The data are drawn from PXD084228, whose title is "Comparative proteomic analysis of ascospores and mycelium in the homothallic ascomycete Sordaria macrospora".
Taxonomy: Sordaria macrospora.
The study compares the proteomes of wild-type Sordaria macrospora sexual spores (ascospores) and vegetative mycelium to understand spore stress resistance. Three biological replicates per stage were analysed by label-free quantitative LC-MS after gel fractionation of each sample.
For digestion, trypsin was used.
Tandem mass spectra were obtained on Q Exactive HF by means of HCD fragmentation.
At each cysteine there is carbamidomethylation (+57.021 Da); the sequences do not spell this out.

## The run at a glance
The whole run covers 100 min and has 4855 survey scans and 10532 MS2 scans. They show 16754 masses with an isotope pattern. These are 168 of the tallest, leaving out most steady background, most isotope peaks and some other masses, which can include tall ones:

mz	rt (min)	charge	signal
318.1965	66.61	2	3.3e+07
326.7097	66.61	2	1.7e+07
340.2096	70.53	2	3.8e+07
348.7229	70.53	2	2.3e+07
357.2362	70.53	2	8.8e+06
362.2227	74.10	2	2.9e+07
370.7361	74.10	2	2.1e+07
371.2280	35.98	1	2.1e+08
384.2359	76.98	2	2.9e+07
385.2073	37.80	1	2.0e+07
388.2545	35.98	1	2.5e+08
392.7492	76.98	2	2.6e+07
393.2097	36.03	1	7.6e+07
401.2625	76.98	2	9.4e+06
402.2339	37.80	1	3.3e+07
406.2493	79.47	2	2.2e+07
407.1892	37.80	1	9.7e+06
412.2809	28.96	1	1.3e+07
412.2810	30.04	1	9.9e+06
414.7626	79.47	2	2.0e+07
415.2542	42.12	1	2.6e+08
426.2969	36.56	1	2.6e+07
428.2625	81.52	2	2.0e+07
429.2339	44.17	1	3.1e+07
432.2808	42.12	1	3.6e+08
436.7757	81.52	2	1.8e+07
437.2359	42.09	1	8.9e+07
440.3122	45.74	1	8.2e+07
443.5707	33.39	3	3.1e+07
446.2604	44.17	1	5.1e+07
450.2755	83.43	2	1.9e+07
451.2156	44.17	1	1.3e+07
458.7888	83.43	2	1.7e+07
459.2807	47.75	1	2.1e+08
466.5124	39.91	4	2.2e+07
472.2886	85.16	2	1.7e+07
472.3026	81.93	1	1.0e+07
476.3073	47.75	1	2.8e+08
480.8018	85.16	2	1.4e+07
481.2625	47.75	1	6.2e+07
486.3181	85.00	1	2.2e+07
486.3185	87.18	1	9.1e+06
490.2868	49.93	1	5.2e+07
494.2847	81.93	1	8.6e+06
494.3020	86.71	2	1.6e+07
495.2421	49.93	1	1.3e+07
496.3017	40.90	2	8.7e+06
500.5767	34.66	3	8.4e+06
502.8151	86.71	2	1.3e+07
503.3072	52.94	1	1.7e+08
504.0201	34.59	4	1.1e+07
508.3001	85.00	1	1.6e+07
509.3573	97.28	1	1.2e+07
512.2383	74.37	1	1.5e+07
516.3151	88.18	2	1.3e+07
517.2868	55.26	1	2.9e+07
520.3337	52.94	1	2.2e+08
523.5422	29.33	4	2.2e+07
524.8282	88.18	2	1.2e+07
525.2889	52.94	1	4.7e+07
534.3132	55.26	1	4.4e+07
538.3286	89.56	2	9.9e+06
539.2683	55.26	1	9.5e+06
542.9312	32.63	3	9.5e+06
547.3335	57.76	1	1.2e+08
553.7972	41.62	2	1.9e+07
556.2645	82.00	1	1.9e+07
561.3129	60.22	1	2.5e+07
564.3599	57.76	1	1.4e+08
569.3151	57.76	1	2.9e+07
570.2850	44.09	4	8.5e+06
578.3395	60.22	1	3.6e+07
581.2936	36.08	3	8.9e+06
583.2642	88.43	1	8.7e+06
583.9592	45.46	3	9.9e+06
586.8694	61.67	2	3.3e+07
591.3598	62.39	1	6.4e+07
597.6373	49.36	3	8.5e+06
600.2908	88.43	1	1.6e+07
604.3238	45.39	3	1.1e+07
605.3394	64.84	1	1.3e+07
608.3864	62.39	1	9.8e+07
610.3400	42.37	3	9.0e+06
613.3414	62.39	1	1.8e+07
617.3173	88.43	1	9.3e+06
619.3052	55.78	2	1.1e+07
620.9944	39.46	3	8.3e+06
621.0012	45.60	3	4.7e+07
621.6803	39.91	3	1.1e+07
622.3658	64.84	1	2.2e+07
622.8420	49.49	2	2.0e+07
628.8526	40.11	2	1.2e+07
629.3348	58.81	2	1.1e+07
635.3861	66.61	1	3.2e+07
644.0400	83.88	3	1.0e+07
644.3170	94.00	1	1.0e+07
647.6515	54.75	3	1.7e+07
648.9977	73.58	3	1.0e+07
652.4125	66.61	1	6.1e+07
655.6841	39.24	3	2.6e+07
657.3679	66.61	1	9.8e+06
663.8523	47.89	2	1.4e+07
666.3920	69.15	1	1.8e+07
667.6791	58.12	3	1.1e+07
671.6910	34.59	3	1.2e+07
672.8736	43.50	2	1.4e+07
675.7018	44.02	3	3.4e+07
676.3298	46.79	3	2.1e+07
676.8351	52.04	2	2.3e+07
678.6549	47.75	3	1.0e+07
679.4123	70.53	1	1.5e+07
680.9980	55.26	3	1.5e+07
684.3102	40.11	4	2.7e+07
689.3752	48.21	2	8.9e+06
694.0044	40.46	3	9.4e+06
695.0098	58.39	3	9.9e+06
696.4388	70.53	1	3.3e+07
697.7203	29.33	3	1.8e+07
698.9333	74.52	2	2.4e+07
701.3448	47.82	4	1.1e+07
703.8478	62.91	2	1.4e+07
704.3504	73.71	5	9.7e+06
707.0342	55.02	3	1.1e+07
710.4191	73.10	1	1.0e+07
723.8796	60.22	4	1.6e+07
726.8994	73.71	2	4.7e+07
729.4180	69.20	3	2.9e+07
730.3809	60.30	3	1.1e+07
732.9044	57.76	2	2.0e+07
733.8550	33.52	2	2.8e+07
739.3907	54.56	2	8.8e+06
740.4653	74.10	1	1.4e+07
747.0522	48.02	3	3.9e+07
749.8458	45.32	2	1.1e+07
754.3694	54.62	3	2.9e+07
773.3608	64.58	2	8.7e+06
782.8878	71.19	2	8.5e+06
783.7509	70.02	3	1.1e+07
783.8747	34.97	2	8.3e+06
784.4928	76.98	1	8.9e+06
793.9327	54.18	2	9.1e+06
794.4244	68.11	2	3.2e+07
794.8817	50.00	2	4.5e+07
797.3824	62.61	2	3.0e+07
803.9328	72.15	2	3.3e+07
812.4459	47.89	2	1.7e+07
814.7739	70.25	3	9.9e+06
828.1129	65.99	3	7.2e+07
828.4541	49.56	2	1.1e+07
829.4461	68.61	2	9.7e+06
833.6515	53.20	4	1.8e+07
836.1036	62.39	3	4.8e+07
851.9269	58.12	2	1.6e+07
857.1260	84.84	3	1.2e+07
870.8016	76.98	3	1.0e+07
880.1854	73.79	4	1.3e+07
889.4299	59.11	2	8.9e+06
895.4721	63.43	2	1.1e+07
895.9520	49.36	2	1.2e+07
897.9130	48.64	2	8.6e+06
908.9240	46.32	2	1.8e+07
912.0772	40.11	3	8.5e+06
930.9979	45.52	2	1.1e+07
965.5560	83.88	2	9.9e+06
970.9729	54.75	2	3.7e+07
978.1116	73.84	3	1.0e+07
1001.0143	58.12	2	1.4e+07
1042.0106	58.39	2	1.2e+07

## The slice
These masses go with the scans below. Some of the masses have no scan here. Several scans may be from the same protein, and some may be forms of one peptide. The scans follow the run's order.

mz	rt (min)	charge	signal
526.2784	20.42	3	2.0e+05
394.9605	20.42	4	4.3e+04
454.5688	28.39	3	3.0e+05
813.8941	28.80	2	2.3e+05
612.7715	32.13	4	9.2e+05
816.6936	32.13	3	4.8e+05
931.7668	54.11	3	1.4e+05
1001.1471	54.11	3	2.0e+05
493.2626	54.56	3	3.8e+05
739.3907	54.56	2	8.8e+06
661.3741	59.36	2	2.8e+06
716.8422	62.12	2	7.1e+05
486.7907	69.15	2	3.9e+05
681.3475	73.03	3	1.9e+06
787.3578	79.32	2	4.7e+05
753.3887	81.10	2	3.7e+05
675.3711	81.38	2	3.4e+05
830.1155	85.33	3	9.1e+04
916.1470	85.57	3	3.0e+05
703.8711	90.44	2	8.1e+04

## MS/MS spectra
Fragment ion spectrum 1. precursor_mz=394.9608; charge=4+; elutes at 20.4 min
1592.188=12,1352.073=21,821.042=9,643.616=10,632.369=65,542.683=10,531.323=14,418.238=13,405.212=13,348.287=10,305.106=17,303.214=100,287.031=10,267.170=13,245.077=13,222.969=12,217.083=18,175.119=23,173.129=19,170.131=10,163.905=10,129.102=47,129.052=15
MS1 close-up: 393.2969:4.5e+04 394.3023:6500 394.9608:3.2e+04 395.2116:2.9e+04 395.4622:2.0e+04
Fragment annotation: [(175.12, "y(1)"), (303.21, "y(2)"), (418.24, "y(3)"), (531.32, "y(4)"), (632.37, "y(5)"), (217.08, "internal ES"), (245.08, "internal DE")]
Plausible peptides:
  SKDGIDESLTLDKR [high]

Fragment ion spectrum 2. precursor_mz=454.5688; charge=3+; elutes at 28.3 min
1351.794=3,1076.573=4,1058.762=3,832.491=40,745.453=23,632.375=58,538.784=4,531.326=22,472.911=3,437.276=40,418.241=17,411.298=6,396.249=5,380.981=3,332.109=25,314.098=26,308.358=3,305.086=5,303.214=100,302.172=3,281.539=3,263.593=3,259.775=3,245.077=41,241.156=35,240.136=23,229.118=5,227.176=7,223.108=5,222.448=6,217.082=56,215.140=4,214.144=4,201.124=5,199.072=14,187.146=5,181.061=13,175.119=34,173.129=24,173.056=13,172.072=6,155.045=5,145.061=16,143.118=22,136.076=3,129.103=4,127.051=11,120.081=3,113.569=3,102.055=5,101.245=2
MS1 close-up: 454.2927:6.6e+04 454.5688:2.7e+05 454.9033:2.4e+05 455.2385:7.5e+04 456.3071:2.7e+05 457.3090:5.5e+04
Against scan 1, this peptide measures about 215.13 Da lighter. Shared peaks include that scan's y(1), y(2), y(3), y(4) and y(5).
Fragment annotation: [(175.12, "y(1)"), (303.21, "y(2)"), (418.24, "y(3)"), (531.33, "y(4)"), (632.38, "y(5)"), (745.45, "y(6)"), (832.49, "y(7)"), (538.78, "y(9) 2+"), (173.06, "b(2)"), (155.05, "b(2)-H2O"), (145.06, "a(2)"), (173.13, "internal SL-CO"), (187.15, "internal LT-CO"), (199.07, "internal ES-H2O"), (201.12, "internal SL"), (215.14, "internal LT"), (217.08, "internal ES"), (229.12, "internal ID"), (245.08, "internal DE"), (302.17, "internal SLT"), (314.10, "internal DES-H2O"), (332.11, "internal DES"), (102.06, "Imm-E")]
Plausible peptides:
  DGIDESLTLDKR [very high]

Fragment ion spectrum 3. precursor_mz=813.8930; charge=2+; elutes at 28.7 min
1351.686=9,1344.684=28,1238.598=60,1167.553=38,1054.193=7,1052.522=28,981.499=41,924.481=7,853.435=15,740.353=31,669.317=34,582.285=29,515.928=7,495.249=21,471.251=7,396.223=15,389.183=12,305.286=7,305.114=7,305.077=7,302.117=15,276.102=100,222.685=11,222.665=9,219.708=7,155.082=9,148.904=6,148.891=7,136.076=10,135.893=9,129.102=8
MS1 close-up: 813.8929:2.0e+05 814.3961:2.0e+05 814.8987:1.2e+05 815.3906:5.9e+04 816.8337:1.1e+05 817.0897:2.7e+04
Fragment annotation: [(495.25, "y(4)"), (582.29, "y(5)"), (669.32, "y(6)"), (740.35, "y(7)"), (853.44, "y(8)"), (924.48, "y(9)"), (981.50, "y(10)"), (1052.52, "y(11)"), (1167.55, "y(12)"), (1238.60, "y(13)"), (1351.69, "y(14)"), (276.10, "b(3)"), (389.18, "b(4)"), (129.10, "y(1)-H2O"), (396.22, "b(5)-CH4SO"), (136.08, "Imm-Y")]
Plausible peptides:
  AGM[Oxidation]IADAGALASSGYQK [very high]

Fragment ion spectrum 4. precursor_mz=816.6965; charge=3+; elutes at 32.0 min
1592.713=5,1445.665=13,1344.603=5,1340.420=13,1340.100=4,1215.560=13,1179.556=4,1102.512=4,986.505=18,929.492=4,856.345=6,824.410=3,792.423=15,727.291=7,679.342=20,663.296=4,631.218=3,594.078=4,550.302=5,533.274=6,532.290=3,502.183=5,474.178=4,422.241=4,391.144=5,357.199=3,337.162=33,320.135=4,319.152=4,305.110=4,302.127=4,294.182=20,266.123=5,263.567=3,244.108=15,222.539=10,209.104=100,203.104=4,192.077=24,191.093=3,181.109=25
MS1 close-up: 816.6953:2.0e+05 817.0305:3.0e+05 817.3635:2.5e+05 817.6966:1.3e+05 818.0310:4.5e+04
Fragment annotation: [(294.18, "y(2)"), (422.24, "y(3)"), (550.30, "y(4)"), (679.34, "y(5)"), (792.42, "y(6)"), (929.49, "y(7)"), (986.51, "y(8)"), (1215.56, "y(10)"), (1344.60, "y(11)"), (1445.67, "y(12)"), (1592.71, "y(13)"), (209.10, "b(2)"), (337.16, "b(3)"), (727.29, "b(6)"), (856.35, "b(7)"), (532.29, "y(4)-H2O"), (533.27, "y(4)-NH3"), (191.09, "b(2)-H2O"), (319.15, "b(3)-H2O"), (320.14, "b(3)-NH3"), (663.30, "b(6)-CH4SO"), (181.11, "a(2)"), (244.11, "internal GW"), (266.12, "internal HQ"), (391.14, "internal M[Oxidation]GW")]
Plausible peptides:
  AHQM[Oxidation]GWEFTENDGHIEQQFK [very high]

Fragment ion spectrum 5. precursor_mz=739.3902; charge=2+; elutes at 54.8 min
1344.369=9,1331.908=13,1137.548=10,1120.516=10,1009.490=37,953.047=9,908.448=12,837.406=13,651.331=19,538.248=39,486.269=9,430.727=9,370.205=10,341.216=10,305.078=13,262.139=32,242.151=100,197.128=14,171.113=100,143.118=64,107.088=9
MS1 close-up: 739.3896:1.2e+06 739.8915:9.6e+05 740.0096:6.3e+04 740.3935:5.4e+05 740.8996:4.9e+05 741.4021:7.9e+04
Fragment annotation: [(262.14, "y(2)"), (538.25, "y(4)"), (651.33, "y(5)"), (837.41, "y(6)"), (908.45, "y(7)"), (1009.49, "y(8)"), (1137.55, "y(9)"), (171.11, "b(2)"), (242.15, "b(3)"), (341.22, "b(4)"), (1120.52, "y(9)-NH3"), (143.12, "a(2)"), (370.21, "internal AAVQ")]
Plausible peptides:
  VAAVQTAWIFEDK [very high]

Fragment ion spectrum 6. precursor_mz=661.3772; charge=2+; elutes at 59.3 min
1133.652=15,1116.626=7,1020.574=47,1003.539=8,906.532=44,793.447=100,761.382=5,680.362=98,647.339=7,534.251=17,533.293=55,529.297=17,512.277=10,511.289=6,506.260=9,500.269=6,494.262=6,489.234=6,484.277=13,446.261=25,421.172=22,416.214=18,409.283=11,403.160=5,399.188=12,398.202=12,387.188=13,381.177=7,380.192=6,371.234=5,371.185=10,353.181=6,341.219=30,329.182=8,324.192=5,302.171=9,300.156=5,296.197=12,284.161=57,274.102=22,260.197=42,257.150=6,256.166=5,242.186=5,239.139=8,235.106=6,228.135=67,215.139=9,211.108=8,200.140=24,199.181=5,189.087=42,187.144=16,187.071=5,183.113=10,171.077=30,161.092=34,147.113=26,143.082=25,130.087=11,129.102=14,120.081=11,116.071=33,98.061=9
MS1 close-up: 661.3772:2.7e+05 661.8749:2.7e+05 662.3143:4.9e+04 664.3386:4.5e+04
Fragment annotation: [(147.11, "y(1)"), (260.20, "y(2)"), (446.26, "y(4)"), (533.29, "y(5)"), (680.36, "y(6)"), (793.45, "y(7)"), (906.53, "y(8)"), (1020.57, "y(9)"), (1133.65, "y(10)"), (189.09, "b(2)"), (302.17, "b(3)"), (416.21, "b(4)"), (529.30, "b(5)"), (129.10, "y(1)-H2O"), (130.09, "y(1)-NH3"), (242.19, "y(2)-H2O"), (1003.54, "y(9)-NH3"), (1116.63, "y(10)-NH3"), (171.08, "b(2)-H2O"), (284.16, "b(3)-H2O"), (398.20, "b(4)-H2O"), (399.19, "b(4)-NH3"), (511.29, "b(5)-H2O"), (512.28, "b(5)-NH3"), (161.09, "a(2)"), (187.07, "internal GE"), (187.14, "internal TL-CO"), (200.14, "internal LN-CO"), (215.14, "internal TL"), (228.14, "internal LN"), (235.11, "internal FS"), (274.10, "internal SGE"), (300.16, "internal GEI"), (329.18, "internal TLN"), (341.22, "internal LNL"), (387.19, "internal SGEI"), (421.17, "internal FSGE"), (120.08, "Imm-F")]
Plausible peptides:
  STLNLLFSGEIK [very high]

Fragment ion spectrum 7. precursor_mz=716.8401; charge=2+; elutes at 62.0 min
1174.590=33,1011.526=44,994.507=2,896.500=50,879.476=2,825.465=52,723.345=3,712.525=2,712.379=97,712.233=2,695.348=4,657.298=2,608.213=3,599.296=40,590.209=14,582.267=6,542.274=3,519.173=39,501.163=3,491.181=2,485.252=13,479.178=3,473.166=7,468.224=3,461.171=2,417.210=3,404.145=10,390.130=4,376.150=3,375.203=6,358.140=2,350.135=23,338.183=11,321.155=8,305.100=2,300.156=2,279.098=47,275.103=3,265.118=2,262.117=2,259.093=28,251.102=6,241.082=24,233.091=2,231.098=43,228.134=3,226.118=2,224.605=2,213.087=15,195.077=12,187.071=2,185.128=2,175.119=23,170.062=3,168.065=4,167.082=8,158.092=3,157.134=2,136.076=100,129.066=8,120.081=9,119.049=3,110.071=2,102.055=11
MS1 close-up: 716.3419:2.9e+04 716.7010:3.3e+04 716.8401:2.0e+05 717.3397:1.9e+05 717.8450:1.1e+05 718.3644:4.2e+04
Fragment annotation: [(175.12, "y(1)"), (338.18, "y(2)"), (485.25, "y(3)"), (599.30, "y(4)"), (712.38, "y(5)"), (825.47, "y(6)"), (896.50, "y(7)"), (1011.53, "y(8)"), (1174.59, "y(9)"), (259.09, "b(2)"), (158.09, "y(1)-NH3"), (321.16, "y(2)-NH3"), (468.22, "y(3)-NH3"), (582.27, "y(4)-NH3"), (695.35, "y(5)-NH3"), (879.48, "y(7)-NH3"), (994.51, "y(8)-NH3"), (241.08, "b(2)-H2O"), (404.15, "b(3)-H2O"), (519.17, "b(4)-H2O"), (590.21, "b(5)-H2O"), (102.06, "a(1)"), (231.10, "a(2)"), (157.13, "internal AI-CO"), (185.13, "internal AI"), (187.07, "internal DA"), (228.13, "internal LN"), (251.10, "internal YD-CO"), (262.12, "internal NF"), (279.10, "internal YD"), (300.16, "internal DAI"), (350.14, "internal YDA"), (375.20, "internal LNF"), (479.18, "internal EYDA"), (120.08, "Imm-F"), (136.08, "Imm-Y")]
Plausible peptides:
  EEYDAILNFYR [very high]

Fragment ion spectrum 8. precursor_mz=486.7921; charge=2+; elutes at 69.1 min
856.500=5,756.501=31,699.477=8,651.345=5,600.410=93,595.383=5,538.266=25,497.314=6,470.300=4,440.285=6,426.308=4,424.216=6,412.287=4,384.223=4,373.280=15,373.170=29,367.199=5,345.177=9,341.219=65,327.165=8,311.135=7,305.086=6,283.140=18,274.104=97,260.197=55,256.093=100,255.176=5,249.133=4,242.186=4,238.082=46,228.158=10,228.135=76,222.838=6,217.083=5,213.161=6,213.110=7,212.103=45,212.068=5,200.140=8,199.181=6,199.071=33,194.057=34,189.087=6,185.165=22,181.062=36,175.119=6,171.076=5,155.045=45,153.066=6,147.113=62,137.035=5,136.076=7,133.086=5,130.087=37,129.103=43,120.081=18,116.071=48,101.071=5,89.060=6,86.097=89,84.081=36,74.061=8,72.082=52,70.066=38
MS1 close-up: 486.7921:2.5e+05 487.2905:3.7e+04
Fragment annotation: [(147.11, "y(1)"), (260.20, "y(2)"), (373.28, "y(3)"), (600.41, "y(5)"), (699.48, "y(6)"), (756.50, "y(7)"), (217.08, "b(2)"), (274.10, "b(3)"), (373.17, "b(4)"), (129.10, "y(1)-H2O"), (130.09, "y(1)-NH3"), (242.19, "y(2)-H2O"), (470.30, "y(4)-NH3"), (199.07, "b(2)-H2O"), (256.09, "b(3)-H2O"), (189.09, "a(2)"), (345.18, "a(4)"), (185.17, "internal VL-CO"), (200.14, "internal LN-CO"), (213.16, "internal VL"), (228.14, "internal LN"), (341.22, "internal LNL"), (384.22, "internal GVLN"), (440.29, "internal VLNL"), (72.08, "Imm-V"), (74.06, "Imm-T"), (84.08, "Imm-K-NH3"), (86.10, "Imm-L/I")]
Plausible peptides:
  [Formyl]-TSGVLNLLK [high]

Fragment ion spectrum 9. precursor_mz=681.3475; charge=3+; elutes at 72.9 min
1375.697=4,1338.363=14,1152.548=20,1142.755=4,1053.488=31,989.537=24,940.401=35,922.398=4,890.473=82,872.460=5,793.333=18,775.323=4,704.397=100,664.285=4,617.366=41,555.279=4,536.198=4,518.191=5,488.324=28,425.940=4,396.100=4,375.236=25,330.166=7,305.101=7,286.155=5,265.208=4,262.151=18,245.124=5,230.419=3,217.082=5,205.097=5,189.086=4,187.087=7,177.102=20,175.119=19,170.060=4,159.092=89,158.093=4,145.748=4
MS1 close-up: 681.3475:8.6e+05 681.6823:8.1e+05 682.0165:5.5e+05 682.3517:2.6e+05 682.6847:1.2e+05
Fragment annotation: [(175.12, "y(1)"), (262.15, "y(2)"), (375.24, "y(3)"), (488.32, "y(4)"), (617.37, "y(5)"), (704.40, "y(6)"), (890.47, "y(7)"), (989.54, "y(8)"), (205.10, "b(2)"), (536.20, "b(5)"), (664.29, "b(6)"), (793.33, "b(7)"), (940.40, "b(8)"), (1053.49, "b(9)"), (1152.55, "b(10)"), (158.09, "y(1)-NH3"), (245.12, "y(2)-NH3"), (872.46, "y(7)-H2O"), (187.09, "b(2)-H2O"), (518.19, "b(5)-H2O"), (775.32, "b(7)-H2O"), (922.40, "b(8)-H2O"), (177.10, "a(2)"), (189.09, "internal SE-CO"), (217.08, "internal SE"), (286.16, "internal VW"), (330.17, "internal SEI"), (159.09, "Imm-W")]
Plausible peptides:
  GFDSEKEFIVWSEIISR [very high]

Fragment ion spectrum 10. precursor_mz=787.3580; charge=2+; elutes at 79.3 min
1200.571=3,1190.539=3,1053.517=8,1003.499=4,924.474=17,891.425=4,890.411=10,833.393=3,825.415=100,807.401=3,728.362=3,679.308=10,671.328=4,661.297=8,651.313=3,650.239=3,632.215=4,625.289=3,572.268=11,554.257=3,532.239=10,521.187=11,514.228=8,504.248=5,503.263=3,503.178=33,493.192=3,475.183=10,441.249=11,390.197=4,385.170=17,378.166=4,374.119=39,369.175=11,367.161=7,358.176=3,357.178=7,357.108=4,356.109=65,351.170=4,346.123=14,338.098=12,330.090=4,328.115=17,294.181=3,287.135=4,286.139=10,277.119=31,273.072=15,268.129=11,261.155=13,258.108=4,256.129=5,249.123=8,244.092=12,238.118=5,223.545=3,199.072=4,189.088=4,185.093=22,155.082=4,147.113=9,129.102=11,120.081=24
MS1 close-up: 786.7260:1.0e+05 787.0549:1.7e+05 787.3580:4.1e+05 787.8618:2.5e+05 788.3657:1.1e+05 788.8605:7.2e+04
Fragment annotation: [(147.11, "y(1)"), (294.18, "y(2)"), (441.25, "y(3)"), (671.33, "y(5)"), (728.36, "y(6)"), (825.42, "y(7)"), (924.47, "y(8)"), (1053.52, "y(9)"), (1200.57, "y(10)"), (651.31, "y(11) 2+"), (273.07, "b(2)"), (374.12, "b(3)"), (521.19, "b(4)"), (650.24, "b(5)"), (129.10, "y(1)-H2O"), (807.40, "y(7)-H2O"), (356.11, "b(3)-H2O"), (503.18, "b(4)-H2O"), (632.22, "b(5)-H2O"), (346.12, "a(3)"), (493.19, "a(4)"), (155.08, "internal PG"), (238.12, "internal PGT-H2O"), (249.12, "internal TF"), (256.13, "internal PGT"), (277.12, "internal FE"), (378.17, "internal TFE"), (385.17, "internal PGTE"), (532.24, "internal PGTEF"), (679.31, "internal PGTEFF"), (120.08, "Imm-F")]
Plausible peptides:
  [Formyl]-EDTFEVPGTEFFK [high]

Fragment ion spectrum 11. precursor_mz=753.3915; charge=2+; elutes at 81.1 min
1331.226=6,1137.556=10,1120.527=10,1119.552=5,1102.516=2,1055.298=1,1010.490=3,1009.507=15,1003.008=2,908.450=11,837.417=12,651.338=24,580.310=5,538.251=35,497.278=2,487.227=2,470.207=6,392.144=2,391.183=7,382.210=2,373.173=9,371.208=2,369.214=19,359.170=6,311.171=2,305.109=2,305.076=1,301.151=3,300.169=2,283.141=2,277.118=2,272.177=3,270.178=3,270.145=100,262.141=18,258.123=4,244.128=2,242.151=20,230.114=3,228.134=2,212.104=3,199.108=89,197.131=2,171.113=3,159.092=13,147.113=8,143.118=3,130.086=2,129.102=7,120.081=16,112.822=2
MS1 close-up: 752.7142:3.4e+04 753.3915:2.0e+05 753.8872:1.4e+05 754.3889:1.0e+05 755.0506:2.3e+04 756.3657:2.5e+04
Against scan 5, this peptide measures about 28.00 Da heavier. The peaks in common include that scan's y(2), y(4), y(5), y(6), y(7), y(8) and y(9). Shifted by that mass: scan 5's b(4) to 369.21.
Fragment annotation: [(147.11, "y(1)"), (262.14, "y(2)"), (391.18, "y(3)"), (538.25, "y(4)"), (651.34, "y(5)"), (837.42, "y(6)"), (908.45, "y(7)"), (1009.51, "y(8)"), (1137.56, "y(9)"), (199.11, "b(2)"), (270.15, "b(3)"), (369.21, "b(4)"), (497.28, "b(5)"), (129.10, "y(1)-H2O"), (130.09, "y(1)-NH3"), (244.13, "y(2)-H2O"), (373.17, "y(3)-H2O"), (1119.55, "y(9)-H2O"), (1120.53, "y(9)-NH3"), (580.31, "b(6)-H2O"), (171.11, "a(2)"), (242.15, "a(3)"), (212.10, "internal QT-H2O"), (228.13, "internal VQ"), (230.11, "internal QT"), (258.12, "internal AW"), (272.18, "internal WI-CO"), (277.12, "internal FE"), (283.14, "internal QTA-H2O"), (300.17, "internal WI"), (301.15, "internal QTA"), (359.17, "internal TAW"), (371.21, "internal AWI"), (392.14, "internal FED"), (487.23, "internal QTAW"), (120.08, "Imm-F"), (159.09, "Imm-W")]
Plausible peptides:
  [Formyl]-VAAVQTAWIFEDK [high]

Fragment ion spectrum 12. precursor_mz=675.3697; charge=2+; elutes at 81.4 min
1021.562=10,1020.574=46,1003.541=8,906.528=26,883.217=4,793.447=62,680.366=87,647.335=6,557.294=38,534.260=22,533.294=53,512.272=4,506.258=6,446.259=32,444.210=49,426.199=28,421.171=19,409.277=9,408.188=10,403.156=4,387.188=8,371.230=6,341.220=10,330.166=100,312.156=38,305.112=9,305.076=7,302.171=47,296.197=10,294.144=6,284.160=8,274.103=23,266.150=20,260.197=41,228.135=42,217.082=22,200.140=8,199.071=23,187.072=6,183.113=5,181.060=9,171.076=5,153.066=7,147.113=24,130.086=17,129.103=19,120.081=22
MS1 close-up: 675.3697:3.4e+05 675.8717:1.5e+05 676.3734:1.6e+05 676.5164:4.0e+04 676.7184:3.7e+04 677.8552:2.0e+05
Relative to scan 6, this peptide measures about 27.98 Da heavier. The peaks in common include scan 6's y(1), y(2), y(4), y(5), y(6), y(7), y(8) and y(9). Moved by the same mass: that scan's b(4) to 444.21, b(5) to 557.29.
Fragment annotation: [(147.11, "y(1)"), (260.20, "y(2)"), (446.26, "y(4)"), (533.29, "y(5)"), (680.37, "y(6)"), (793.45, "y(7)"), (906.53, "y(8)"), (1020.57, "y(9)"), (217.08, "b(2)"), (330.17, "b(3)"), (444.21, "b(4)"), (557.29, "b(5)"), (129.10, "y(1)-H2O"), (130.09, "y(1)-NH3"), (371.23, "y(3)-H2O"), (1003.54, "y(9)-NH3"), (199.07, "b(2)-H2O"), (312.16, "b(3)-H2O"), (426.20, "b(4)-H2O"), (302.17, "a(3)"), (187.07, "internal GE"), (200.14, "internal LN-CO"), (228.14, "internal LN"), (274.10, "internal SGE"), (341.22, "internal LNL"), (387.19, "internal SGEI"), (421.17, "internal FSGE"), (120.08, "Imm-F")]
Plausible peptides:
  [Formyl]-STLNLLFSGEIK [high]

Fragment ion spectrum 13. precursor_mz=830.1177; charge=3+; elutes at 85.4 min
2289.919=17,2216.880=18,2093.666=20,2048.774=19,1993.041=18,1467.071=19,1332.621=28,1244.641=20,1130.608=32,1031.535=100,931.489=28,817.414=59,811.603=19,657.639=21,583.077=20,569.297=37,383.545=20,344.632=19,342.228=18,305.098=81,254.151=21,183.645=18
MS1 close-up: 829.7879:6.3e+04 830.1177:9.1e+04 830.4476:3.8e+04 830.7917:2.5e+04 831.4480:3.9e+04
Fragment annotation: [(569.30, "y(5)"), (817.41, "y(7)"), (1031.54, "y(9)"), (1130.61, "y(10)"), (931.49, "y(17) 2+"), (1244.64, "b(11)")]
Plausible peptides:
  RFPPQLSM[Oxidation]LGTLVTIFTSSFTK selected as M+1 [high]

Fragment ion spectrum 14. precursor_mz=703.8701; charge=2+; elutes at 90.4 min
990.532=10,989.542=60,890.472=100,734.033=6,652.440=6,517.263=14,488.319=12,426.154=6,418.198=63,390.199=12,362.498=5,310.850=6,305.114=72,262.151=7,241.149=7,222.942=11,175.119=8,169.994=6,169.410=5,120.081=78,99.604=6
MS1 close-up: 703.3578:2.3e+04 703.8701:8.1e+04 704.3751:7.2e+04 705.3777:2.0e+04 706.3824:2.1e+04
Against scan 9, the neutral mass is about 635.30 Da lighter. Shared peaks include that scan's y(1), y(2), y(4), y(7) and y(8). Moved by the same mass: scan 9's b(8) to 305.11 (b(2) here), b(9) to 418.20 (b(3) here), b(10) to 517.26 (b(4) here).
Fragment annotation: [(175.12, "y(1)"), (262.15, "y(2)"), (488.32, "y(4)"), (890.47, "y(7)"), (989.54, "y(8)"), (305.11, "b(2)"), (418.20, "b(3)"), (517.26, "b(4)"), (390.20, "a(3)"), (120.08, "Imm-F")]
Plausible peptides:
  [Formyl]-EFIVWSEIISR [high]

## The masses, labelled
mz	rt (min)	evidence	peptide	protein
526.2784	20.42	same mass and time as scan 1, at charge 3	SKDGIDESLTLDKR	Aminopeptidase (A0A8S8ZP02)
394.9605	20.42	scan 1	SKDGIDESLTLDKR	Aminopeptidase (A0A8S8ZP02)
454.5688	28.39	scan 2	DGIDESLTLDKR	Aminopeptidase (A0A8S8ZP02)
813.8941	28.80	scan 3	AGM[Oxidation]IADAGALASSGYQK	Aminopeptidase (A0A8S8ZP02)
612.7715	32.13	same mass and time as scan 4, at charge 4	AHQM[Oxidation]GWEFTENDGHIEQQFK	Aminopeptidase (A0A8S8ZP02)
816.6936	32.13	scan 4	AHQM[Oxidation]GWEFTENDGHIEQQFK	Aminopeptidase (A0A8S8ZP02)
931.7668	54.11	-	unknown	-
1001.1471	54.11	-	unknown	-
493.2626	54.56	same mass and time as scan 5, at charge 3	VAAVQTAWIFEDK	Aminopeptidase (A0A8S8ZP02)
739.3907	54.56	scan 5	VAAVQTAWIFEDK	Aminopeptidase (A0A8S8ZP02)
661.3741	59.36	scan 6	STLNLLFSGEIK	Aminopeptidase (A0A8S8ZP02)
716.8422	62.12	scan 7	EEYDAILNFYR	Aminopeptidase (A0A8S8ZP02)
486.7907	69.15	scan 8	[Formyl]-TSGVLNLLK	Aminopeptidase (A0A8S8ZP02)
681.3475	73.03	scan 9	GFDSEKEFIVWSEIISR	Aminopeptidase (A0A8S8ZP02)
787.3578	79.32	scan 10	[Formyl]-EDTFEVPGTEFFK	Aminopeptidase (A0A8S8ZP02)
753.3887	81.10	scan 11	[Formyl]-VAAVQTAWIFEDK	Aminopeptidase (A0A8S8ZP02)
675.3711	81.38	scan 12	[Formyl]-STLNLLFSGEIK	Aminopeptidase (A0A8S8ZP02)
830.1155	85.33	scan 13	RFPPQLSM[Oxidation]LGTLVTIFTSSFTK selected as M+1	Aminopeptidase (A0A8S8ZP02)
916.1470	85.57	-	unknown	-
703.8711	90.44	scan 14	[Formyl]-EFIVWSEIISR	Aminopeptidase (A0A8S8ZP02)

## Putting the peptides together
- Scans 1, 2, 3, 4, 5, 6, 7, 8, 9, 10, 11, 12, 13 and 14: 12 peptides of Aminopeptidase (SMACR_00380, A0A8S8ZP02). These scans cover residues 607-633, 669-724, 742-761, 814-824, 850-861 and 896-917 of its 972 residues.